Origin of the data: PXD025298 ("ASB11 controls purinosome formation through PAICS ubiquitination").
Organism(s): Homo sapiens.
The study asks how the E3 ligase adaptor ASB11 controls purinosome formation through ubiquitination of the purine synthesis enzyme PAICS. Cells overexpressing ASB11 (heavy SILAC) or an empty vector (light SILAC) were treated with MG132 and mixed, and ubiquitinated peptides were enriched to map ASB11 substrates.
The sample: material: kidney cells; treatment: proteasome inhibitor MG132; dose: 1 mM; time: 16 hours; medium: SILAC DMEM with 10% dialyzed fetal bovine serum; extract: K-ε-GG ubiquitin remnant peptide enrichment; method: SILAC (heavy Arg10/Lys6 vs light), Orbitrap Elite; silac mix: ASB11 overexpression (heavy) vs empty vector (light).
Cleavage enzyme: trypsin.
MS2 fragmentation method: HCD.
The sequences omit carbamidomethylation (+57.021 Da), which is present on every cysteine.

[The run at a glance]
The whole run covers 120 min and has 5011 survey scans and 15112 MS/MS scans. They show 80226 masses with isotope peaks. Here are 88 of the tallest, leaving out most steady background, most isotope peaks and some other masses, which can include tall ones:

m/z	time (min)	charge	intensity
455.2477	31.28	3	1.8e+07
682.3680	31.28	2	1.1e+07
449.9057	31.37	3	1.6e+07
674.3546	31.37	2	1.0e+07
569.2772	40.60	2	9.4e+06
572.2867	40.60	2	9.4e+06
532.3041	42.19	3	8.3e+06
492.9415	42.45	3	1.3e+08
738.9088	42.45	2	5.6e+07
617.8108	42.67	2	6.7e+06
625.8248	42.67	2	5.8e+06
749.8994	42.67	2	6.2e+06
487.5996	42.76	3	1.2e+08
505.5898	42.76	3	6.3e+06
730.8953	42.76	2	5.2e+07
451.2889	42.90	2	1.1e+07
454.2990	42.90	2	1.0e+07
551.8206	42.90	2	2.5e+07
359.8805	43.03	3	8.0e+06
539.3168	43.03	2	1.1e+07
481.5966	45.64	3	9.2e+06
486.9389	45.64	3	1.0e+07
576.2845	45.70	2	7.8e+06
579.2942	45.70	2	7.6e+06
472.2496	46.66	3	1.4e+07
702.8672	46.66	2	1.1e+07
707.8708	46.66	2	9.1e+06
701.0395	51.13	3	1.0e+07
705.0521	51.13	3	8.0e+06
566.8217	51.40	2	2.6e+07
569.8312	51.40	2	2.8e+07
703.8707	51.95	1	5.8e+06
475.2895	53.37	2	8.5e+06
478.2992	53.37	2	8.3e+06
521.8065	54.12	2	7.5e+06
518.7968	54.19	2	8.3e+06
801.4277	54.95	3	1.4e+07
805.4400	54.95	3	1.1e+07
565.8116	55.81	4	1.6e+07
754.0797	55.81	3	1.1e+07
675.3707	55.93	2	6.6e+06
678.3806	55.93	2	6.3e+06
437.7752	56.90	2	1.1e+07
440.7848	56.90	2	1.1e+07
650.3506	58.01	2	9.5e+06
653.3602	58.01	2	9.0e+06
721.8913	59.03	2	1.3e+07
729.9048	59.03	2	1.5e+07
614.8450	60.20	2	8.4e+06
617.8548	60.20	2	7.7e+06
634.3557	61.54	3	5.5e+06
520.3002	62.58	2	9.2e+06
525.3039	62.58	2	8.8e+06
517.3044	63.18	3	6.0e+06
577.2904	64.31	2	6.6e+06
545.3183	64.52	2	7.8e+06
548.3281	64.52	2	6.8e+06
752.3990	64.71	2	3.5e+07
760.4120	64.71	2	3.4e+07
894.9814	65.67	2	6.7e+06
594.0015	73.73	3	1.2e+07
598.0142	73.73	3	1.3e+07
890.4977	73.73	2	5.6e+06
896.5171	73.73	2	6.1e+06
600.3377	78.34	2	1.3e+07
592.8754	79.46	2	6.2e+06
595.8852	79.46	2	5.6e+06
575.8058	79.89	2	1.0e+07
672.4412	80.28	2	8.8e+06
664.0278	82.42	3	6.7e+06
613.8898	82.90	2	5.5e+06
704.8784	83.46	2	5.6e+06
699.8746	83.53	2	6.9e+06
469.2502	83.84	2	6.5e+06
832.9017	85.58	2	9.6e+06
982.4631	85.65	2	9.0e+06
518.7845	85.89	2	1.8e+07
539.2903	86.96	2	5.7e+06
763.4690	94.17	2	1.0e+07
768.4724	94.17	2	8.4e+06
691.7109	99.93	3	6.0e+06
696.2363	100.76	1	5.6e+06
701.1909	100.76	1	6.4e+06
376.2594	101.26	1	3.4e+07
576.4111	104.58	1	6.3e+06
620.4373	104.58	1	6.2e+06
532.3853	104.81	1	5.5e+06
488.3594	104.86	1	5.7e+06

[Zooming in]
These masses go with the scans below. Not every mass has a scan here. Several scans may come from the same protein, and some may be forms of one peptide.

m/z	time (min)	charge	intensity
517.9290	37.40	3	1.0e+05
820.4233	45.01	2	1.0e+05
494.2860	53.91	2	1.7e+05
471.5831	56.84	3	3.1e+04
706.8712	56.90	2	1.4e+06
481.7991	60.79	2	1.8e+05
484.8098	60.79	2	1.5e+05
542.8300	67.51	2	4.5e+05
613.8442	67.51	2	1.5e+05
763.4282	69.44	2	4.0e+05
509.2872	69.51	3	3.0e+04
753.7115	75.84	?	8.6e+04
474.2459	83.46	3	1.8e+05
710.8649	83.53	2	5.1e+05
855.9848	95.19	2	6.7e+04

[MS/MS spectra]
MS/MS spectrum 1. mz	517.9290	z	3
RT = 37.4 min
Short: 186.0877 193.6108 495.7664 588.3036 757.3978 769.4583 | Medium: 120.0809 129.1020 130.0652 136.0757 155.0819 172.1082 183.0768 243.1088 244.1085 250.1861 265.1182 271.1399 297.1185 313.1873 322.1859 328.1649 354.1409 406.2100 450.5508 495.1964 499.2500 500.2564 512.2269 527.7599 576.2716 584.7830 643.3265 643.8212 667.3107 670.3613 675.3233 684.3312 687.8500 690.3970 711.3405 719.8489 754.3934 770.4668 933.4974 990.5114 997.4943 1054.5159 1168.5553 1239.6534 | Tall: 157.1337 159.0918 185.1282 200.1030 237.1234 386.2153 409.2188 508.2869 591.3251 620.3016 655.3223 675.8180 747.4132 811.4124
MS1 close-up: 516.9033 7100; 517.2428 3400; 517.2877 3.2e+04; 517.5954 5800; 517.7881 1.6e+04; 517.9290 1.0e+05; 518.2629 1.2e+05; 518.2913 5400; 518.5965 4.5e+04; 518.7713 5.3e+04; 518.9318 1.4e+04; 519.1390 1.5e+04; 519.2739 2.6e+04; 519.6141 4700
Top candidate: LAQANGWGVM[Oxidation]VSHR[Label:13C(6)15N(4)]
Chance of being right: 0.99
Peak annotations: 157.13 = a(2), 159.09 = imm W, 172.11 = int AQ-CO, 185.13 = b(2), 186.09 = int AN, 200.10 = int AQ, 243.11 = int ANG, 244.11 = int GW, 271.14 = int AQA, 313.19 = b(3), 322.19 = y(2), 328.16 = y(5)^2, 406.21 = y(7)^2, 409.22 = y(3), 495.77 = y(9)-CH4SO^2, 499.25 = y(8)^2, 508.29 = y(4), 527.76 = y(9)^2, 576.27 = y(10)-NH3^2, 584.78 = y(10)^2, 588.30 = y(11)-CH4SO^2, 591.33 = y(5)-CH4SO, 620.30 = y(11)^2, 655.32 = y(5), 675.32 = b(13)-H2O^2, 675.82 = b(13)-NH3^2, 684.33 = b(13)^2, 687.85 = y(13)-CH4SO^2, 690.40 = y(6)-CH4SO, 711.34 = y(13)-NH3^2, 719.85 = y(13)^2, 747.41 = y(7)-CH4SO, 754.39 = y(6), 811.41 = y(7), 933.50 = y(8)-CH4SO, 990.51 = y(9)-CH4SO, 997.49 = y(8), 1054.52 = y(9), 1168.56 = y(10)

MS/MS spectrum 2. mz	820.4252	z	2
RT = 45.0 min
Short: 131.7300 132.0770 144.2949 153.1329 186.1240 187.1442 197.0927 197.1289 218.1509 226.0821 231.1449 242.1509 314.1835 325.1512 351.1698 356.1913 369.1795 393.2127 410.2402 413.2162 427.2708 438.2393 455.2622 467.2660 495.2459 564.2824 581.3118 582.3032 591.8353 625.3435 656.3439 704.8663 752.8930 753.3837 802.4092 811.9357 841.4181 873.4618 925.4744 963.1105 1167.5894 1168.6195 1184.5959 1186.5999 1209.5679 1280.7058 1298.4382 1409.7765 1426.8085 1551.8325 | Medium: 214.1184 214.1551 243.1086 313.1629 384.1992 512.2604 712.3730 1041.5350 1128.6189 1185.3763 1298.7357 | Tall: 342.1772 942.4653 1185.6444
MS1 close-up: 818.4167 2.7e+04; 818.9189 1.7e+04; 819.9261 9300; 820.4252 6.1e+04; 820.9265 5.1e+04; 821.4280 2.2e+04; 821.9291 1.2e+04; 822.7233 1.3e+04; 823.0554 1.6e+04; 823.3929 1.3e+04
Top candidate: VNQIGSVTESLQACK[Label:13C(6)]
Chance of being right: 0.75
Other contenders: VNQIGSVTESIQACK[Label:13C(6)] [0.25]
Mass alone cannot separate the I and L versions.
Peak annotations for the leading candidate: 153.13 = y(1), 186.12 = a(2), 197.09 = b(2)-NH3, 214.12 = b(2), 214.16 = int QI-CO, 242.15 = int QI, 243.11 = int NQ, 313.16 = y(2), 314.18 = a(3), 325.15 = b(3)-NH3, 342.18 = b(3), 356.19 = int NQI, 384.20 = y(3), 413.22 = int NQIG, 427.27 = a(4), 438.24 = b(4)-NH3, 455.26 = b(4), 512.26 = y(4), 625.34 = y(5), 704.87 = y(13)-H2O^2, 712.37 = y(6), 841.42 = y(7), 942.47 = y(8), 1041.54 = y(9)

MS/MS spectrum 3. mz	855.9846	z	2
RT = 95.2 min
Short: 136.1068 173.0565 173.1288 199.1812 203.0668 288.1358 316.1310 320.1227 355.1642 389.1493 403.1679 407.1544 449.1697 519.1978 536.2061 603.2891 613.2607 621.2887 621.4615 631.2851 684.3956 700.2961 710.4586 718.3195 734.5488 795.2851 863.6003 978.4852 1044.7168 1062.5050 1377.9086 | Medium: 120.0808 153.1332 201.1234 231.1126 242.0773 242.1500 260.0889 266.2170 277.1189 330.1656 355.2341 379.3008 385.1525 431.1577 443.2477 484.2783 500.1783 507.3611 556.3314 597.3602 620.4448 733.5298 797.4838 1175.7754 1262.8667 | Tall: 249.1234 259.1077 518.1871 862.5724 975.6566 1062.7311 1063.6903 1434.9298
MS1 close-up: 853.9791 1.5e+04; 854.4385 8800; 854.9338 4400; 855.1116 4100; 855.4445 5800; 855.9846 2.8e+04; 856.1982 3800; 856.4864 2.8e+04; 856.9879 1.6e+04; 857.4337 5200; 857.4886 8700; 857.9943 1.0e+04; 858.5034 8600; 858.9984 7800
Top candidate: EFGDSLSLEILQIIK[Label:13C(6)]
Chance of being right: 0.99
Peak annotations: 120.08 = imm F, 136.11 = y(1)-NH3, 153.13 = y(1), 173.06 = int GD, 173.13 = int SL-CO, 201.12 = int SL, 203.07 = int DS, 242.08 = int GDS-H2O, 242.15 = int LQ, 249.12 = a(2), 259.11 = b(2)-H2O, 260.09 = int GDS, 266.22 = y(2), 277.12 = b(2), 316.13 = b(3)-H2O, 320.12 = int FGD, 330.17 = int SLE, 355.23 = int ILQ, 379.30 = y(3), 407.15 = int FGDS, 431.16 = b(4)-H2O, 443.25 = int LSLE, 449.17 = b(4), 484.28 = int EILQ, 507.36 = y(4), 518.19 = b(5)-H2O, 519.20 = b(5)-H2O iso1, 620.44 = y(5), 733.53 = y(6), 862.57 = y(7), 975.66 = y(8), 1175.78 = y(10)

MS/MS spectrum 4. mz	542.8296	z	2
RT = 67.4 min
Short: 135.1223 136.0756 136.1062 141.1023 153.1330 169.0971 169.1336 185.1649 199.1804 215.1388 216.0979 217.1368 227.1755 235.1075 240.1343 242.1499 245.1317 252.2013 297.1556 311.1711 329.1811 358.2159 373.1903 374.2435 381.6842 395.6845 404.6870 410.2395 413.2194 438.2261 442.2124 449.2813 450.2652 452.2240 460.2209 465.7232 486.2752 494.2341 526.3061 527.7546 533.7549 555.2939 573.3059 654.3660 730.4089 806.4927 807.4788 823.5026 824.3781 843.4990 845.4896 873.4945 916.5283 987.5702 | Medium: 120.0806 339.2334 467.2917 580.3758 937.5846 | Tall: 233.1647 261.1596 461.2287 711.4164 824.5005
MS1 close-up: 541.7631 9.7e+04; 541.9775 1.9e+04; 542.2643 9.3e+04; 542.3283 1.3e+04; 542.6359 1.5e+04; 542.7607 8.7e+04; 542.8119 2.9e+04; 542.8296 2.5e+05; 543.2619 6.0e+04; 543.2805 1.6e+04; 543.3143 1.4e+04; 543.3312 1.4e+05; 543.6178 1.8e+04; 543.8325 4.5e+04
Top candidate: FLLMLQSVK[Label:13C(6)]
Chance of being right: 0.99
Peak annotations: 120.08 = imm F, 135.12 = y(1)-H2O, 136.11 = y(1)-NH3, 153.13 = y(1), 199.18 = int LL-CO, 216.10 = int QS, 217.14 = int LM-CO, 227.18 = int LL, 233.16 = a(2), 242.15 = int LQ, 245.13 = int LM, 252.20 = y(2), 261.16 = b(2), 311.17 = int LQS-H2O, 329.18 = int LQS, 339.23 = y(3), 358.22 = int LLM, 373.19 = int MLQ, 374.24 = b(3), 449.28 = y(4)-H2O, 450.27 = y(4)-NH3, 460.22 = int MLQS, 467.29 = y(4), 486.28 = int LMLQ, 580.38 = y(5), 711.42 = y(6), 806.49 = y(7)-H2O, 807.48 = y(7)-NH3, 824.50 = y(7), 937.58 = y(8)

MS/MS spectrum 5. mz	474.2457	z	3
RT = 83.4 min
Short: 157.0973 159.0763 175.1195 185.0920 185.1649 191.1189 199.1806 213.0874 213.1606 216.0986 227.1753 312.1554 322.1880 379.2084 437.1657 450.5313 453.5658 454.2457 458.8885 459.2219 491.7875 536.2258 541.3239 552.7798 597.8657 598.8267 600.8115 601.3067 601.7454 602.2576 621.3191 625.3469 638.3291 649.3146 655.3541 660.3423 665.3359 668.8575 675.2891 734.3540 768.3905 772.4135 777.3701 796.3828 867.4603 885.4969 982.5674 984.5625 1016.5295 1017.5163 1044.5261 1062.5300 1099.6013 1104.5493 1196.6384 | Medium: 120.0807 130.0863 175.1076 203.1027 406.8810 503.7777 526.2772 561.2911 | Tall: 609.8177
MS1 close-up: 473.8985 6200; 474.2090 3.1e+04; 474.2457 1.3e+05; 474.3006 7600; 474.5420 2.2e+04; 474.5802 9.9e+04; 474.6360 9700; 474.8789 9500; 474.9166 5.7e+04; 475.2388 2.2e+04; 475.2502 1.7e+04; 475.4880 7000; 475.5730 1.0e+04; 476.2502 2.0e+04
Top candidate: TTPDVIFVFGFR, carrying a sodium ion in place of a proton (+21.982 Da) at an undetermined site
Chance of being right: 0.90
Peak annotations: 120.08 = imm F, 175.11 = a(2), 175.12 = y(1), 185.09 = b(2)-H2O, 185.16 = int VI-CO, 203.10 = b(2), 213.16 = int VI, 322.19 = y(2), 379.21 = y(3), 406.88 = y(10)^3, 437.17 = b(4), 526.28 = y(4), 536.23 = b(5), 552.78 = y(9)-NH3^2, 561.29 = y(9)^2, 600.81 = y(10)-H2O^2, 601.31 = y(10)-NH3^2, 609.82 = y(10)^2, 621.32 = a(6), 625.35 = y(5), 649.31 = b(6), 660.34 = y(11)^2, 768.39 = a(7), 772.41 = y(6), 796.38 = b(7), 885.50 = y(7), 984.56 = y(8), 1104.55 = y(9)-NH3

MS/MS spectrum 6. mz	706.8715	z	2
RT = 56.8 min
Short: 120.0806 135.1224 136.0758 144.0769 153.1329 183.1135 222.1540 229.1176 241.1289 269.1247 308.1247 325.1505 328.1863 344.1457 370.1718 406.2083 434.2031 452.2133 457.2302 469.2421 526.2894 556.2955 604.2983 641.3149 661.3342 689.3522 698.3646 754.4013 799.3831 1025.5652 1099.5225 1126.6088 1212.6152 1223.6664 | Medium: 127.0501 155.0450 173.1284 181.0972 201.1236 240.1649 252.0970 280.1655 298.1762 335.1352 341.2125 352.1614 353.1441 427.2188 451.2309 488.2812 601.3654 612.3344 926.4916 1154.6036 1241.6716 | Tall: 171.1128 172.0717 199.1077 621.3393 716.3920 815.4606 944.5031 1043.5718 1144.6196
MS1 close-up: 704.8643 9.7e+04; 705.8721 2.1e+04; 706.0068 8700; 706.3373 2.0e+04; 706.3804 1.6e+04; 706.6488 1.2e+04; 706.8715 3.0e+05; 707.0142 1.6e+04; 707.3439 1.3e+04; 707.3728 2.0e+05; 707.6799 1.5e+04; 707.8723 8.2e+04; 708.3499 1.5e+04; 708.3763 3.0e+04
Top candidate: GNPTVEVDLFTSK[Label:13C(6)]
Chance of being right: 0.99
Peak annotations: 120.08 = imm F, 135.12 = y(1)-H2O, 144.08 = a(2), 153.13 = y(1), 155.05 = b(2)-NH3, 171.11 = int PT-CO, 172.07 = b(2), 173.13 = int TV-CO, 181.10 = int PT-H2O, 183.11 = int TV-H2O, 199.11 = int PT, 201.12 = int TV, 222.15 = y(2)-H2O, 229.12 = int VE, 240.16 = y(2), 241.13 = a(3), 252.10 = b(3)-NH3, 269.12 = b(3), 280.17 = int PTV-H2O, 298.18 = int PTV, 328.19 = int VEV, 341.21 = y(3), 344.15 = int EVD, 352.16 = b(4)-H2O, 353.14 = b(4)-NH3, 370.17 = b(4), 427.22 = int PTVE, 451.23 = b(5)-H2O, 452.21 = b(5)-NH3, 457.23 = int EVDL, 469.24 = b(5), 488.28 = y(4), 526.29 = int PTVEV, 601.37 = y(5), 612.33 = y(11)-H2O^2, 621.34 = y(11)^2, 641.31 = int PTVEVD, 698.36 = prec-NH3^2, 716.39 = y(6), 815.46 = y(7), 926.49 = y(8)-H2O, 944.50 = y(8), 1025.57 = y(9)-H2O, 1043.57 = y(9), 1126.61 = y(10)-H2O, 1144.62 = y(10), 1223.67 = y(11)-H2O, 1241.67 = y(11)

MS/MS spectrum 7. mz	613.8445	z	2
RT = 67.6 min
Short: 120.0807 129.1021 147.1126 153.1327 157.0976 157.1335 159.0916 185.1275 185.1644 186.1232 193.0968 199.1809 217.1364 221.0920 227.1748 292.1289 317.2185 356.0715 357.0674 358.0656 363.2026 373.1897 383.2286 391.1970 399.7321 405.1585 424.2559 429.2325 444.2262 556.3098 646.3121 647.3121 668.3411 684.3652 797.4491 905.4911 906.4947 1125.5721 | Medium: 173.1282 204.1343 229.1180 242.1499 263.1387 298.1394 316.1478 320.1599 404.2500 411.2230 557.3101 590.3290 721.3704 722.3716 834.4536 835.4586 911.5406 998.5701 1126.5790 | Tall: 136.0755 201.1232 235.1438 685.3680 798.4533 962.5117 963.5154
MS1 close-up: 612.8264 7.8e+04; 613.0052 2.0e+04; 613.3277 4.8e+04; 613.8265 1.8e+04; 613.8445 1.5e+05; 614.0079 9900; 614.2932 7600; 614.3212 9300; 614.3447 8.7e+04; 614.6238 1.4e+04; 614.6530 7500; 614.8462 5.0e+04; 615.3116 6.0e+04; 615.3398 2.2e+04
Top candidate: DLSLLQIQMR[Label:13C(6)15N(4)]
Chance of being right: 0.99
Peak annotations: 185.13 = y(1), 201.12 = a(2), 229.12 = b(2), 298.14 = b(3)-H2O, 316.15 = b(3), 373.19 = int IQM, 399.73 = y(6)^2, 411.22 = b(4)-H2O, 429.23 = b(4), 444.23 = y(3), 557.31 = y(4), 668.34 = y(5)-NH3, 685.37 = y(5), 798.45 = y(6), 998.57 = y(8)

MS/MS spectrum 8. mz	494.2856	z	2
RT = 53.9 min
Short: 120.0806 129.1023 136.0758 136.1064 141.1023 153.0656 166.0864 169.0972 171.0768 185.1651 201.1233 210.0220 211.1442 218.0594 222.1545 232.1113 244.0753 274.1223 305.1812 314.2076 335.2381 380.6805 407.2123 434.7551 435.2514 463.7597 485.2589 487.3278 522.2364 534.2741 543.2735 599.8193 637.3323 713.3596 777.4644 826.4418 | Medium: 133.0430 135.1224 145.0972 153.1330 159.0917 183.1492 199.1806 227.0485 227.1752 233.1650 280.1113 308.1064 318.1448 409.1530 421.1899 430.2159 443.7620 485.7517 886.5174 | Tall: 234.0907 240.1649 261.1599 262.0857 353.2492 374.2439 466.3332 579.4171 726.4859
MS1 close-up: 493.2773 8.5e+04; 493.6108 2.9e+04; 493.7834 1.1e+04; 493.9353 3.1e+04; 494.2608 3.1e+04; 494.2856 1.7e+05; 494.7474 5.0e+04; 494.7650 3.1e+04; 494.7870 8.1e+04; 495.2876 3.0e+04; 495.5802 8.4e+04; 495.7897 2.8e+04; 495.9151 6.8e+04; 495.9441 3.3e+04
Top candidate: TCFIILSK[Label:13C(6)]
Chance of being right: 0.99
Peak annotations: 120.08 = imm F, 133.04 = imm C(cam), 135.12 = y(1)-H2O, 136.11 = y(1)-NH3, 153.13 = y(1), 199.18 = int II-CO, 201.12 = int LS, 222.15 = y(2)-H2O, 227.18 = int II, 233.17 = int FI-CO, 234.09 = a(2), 240.16 = y(2), 244.08 = b(2)-H2O, 261.16 = int FI, 262.09 = b(2), 280.11 = int CF-CO, 308.11 = int CF, 314.21 = int ILS, 335.24 = y(3)-H2O, 353.25 = y(3), 374.24 = int FII, 409.15 = b(3), 421.19 = int CFI, 434.76 = y(7)-H2O^2, 435.25 = y(7)-NH3^2, 443.76 = y(7)^2, 466.33 = y(4), 487.33 = int FIIL, 522.24 = b(4), 534.27 = int CFII, 579.42 = y(5), 726.49 = y(6), 886.52 = y(7)

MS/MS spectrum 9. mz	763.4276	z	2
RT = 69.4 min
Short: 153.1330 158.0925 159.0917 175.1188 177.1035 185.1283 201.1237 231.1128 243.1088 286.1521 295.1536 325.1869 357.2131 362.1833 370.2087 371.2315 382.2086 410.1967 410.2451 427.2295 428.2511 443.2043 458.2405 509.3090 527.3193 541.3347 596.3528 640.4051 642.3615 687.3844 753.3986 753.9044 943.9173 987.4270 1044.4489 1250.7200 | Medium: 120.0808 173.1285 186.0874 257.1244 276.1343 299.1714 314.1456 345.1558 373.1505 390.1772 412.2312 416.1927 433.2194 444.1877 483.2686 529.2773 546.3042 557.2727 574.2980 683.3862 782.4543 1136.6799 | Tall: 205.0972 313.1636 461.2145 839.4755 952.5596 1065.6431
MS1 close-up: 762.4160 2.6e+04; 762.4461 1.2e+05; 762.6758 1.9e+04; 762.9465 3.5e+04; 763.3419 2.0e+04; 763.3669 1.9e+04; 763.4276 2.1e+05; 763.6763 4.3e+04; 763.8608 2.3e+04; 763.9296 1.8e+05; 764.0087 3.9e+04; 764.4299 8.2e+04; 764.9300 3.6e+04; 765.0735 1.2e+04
Top candidate: FGANAILGVSLAVCK[Label:13C(6)]
Chance of being right: 0.99
Peak annotations: 120.08 = imm F, 153.13 = y(1), 158.09 = int AN-CO, 173.13 = int SL-CO, 177.10 = a(2), 185.13 = int AI, 186.09 = int AN, 201.12 = int SL, 205.10 = b(2), 243.11 = int GAN, 257.12 = int ANA, 276.13 = b(3), 295.15 = y(2)-H2O, 299.17 = int NAI, 313.16 = y(2), 314.15 = int GANA, 357.21 = int LGVS, 362.18 = a(4), 370.21 = int ANAI, 371.23 = int VSLA, 373.15 = b(4)-NH3, 390.18 = b(4), 412.23 = y(3), 433.22 = a(5), 443.20 = b(5)-H2O, 444.19 = b(5)-NH3, 461.21 = b(5), 483.27 = y(4), 546.30 = a(6), 557.27 = b(6)-NH3, 574.30 = b(6), 596.35 = y(5), 683.39 = y(6), 687.38 = b(7), 782.45 = y(7), 839.48 = y(8), 952.56 = y(9), 1065.64 = y(10), 1136.68 = y(11), 1250.72 = y(12)

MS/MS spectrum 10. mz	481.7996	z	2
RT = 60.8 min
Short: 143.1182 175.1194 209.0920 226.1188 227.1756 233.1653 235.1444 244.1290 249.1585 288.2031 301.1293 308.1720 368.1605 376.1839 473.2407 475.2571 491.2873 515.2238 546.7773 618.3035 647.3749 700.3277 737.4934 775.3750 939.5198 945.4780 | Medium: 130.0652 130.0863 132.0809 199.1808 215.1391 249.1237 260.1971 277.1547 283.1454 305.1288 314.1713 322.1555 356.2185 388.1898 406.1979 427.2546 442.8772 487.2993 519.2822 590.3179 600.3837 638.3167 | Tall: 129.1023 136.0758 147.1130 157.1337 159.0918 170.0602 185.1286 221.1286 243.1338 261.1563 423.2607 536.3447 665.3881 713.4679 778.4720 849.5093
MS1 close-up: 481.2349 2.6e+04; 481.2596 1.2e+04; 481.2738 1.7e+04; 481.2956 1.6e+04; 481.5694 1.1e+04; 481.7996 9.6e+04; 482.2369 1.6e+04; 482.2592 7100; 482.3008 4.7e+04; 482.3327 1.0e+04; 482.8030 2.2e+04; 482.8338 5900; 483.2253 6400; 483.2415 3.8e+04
Top candidate: IAIEIYLK
Chance of being right: 0.99
Peak annotations: 129.10 = y(1)-H2O, 130.09 = y(1)-NH3, 136.08 = imm Y, 147.11 = y(1), 157.13 = a(2), 185.13 = b(2), 215.14 = int IE-CO, 243.13 = int IE, 249.16 = int IY-CO, 260.20 = y(2), 277.15 = int IY, 314.17 = int AIE, 356.22 = int IEI, 388.19 = int EIY-H2O, 406.20 = int EIY, 423.26 = y(3), 427.25 = b(4), 519.28 = int IEIY, 536.34 = y(4), 647.37 = y(5)-H2O, 665.39 = y(5), 778.47 = y(6), 849.51 = y(7)

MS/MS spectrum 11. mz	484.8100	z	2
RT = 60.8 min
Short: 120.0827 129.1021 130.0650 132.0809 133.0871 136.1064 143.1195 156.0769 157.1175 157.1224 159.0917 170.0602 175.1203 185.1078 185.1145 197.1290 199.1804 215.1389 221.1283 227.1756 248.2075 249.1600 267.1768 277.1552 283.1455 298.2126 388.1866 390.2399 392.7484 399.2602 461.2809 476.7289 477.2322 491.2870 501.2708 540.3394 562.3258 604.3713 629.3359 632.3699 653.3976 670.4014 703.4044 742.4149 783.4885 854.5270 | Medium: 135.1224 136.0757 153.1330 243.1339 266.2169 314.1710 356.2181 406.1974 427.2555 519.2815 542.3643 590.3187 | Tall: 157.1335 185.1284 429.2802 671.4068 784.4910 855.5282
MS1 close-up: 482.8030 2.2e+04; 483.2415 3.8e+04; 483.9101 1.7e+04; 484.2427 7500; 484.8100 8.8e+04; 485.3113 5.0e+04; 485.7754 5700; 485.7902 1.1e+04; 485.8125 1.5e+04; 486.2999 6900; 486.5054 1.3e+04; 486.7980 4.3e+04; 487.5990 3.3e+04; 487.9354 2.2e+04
Compared with scan 10, the neutral mass is about 6.02 Da heavier. Shared peaks include that scan's b(2) and b(4). Moved by the same mass: that scan's y(1) to 153.13, y(2) to 266.22, y(3) to 429.28, y(4) to 542.36, y(5) to 671.41.
Top candidate: IAIEIYLK[Label:13C(6)]
Chance of being right: 0.99
Peak annotations: 135.12 = y(1)-H2O, 136.08 = imm Y, 136.11 = y(1)-NH3, 153.13 = y(1), 157.13 = a(2), 185.13 = b(2), 215.14 = int IE-CO, 243.13 = int IE, 248.21 = y(2)-H2O, 249.16 = int IY-CO, 266.22 = y(2), 277.16 = int IY, 298.21 = b(3), 314.17 = int AIE, 356.22 = int IEI, 388.19 = int EIY-H2O, 390.24 = int IYL, 392.75 = y(6)^2, 399.26 = a(4), 406.20 = int EIY, 427.26 = b(4), 429.28 = y(3), 519.28 = int IEIY, 540.34 = b(5), 542.36 = y(4), 653.40 = y(5)-H2O, 671.41 = y(5), 703.40 = b(6), 784.49 = y(6), 855.53 = y(7)

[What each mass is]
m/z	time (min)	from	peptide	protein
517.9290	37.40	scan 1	LAQANGWGVM[Oxidation]VSHR[Label:13C(6)15N(4)]	ENO1
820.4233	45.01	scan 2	VNQIGSVTESLQACK[Label:13C(6)] (I or L uncertain)	ENO1 (or a close relative)
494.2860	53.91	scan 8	TCFIILSK[Label:13C(6)]	XPOT
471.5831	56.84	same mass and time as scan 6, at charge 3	GNPTVEVDLFTSK[Label:13C(6)]	ENO1
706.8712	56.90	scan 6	GNPTVEVDLFTSK[Label:13C(6)]	ENO1
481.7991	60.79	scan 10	IAIEIYLK	NAA15
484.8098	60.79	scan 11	IAIEIYLK[Label:13C(6)]	NAA15
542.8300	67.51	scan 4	FLLMLQSVK[Label:13C(6)]	NAA15 (or a close relative)
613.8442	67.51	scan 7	DLSLLQIQMR[Label:13C(6)15N(4)]	NAA15 (or a close relative)
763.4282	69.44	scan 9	FGANAILGVSLAVCK[Label:13C(6)]	ENO1 (or a close relative)
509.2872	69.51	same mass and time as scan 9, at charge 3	FGANAILGVSLAVCK[Label:13C(6)]	ENO1 (or a close relative)
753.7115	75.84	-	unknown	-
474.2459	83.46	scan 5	TTPDVIFVFGFR plus a sodium ion in place of a proton (+21.982 Da), site not determined	RPS24
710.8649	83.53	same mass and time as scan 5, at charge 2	TTPDVIFVFGFR, carrying a sodium ion in place of a proton (+21.982 Da) at an undetermined site	RPS24
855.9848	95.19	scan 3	EFGDSLSLEILQIIK[Label:13C(6)]	SRP68

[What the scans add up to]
- Scans 1, 2, 6 and 9: 4 peptides of Alpha-enolase (ENO1, P06733). These scans cover residues 16-28, 106-120 and 344-372 of its 434 residues. 2 of the peptides could also come from a close relative.
- Scans 4, 7, 10 and 11: 3 peptides of N-alpha-acetyltransferase 15, NatA auxiliary subunit (NAA15, Q9BXJ9). These scans cover residues 119-128, 560-567 and 688-696 of its 866 residues. 2 of the peptides could also come from a close relative.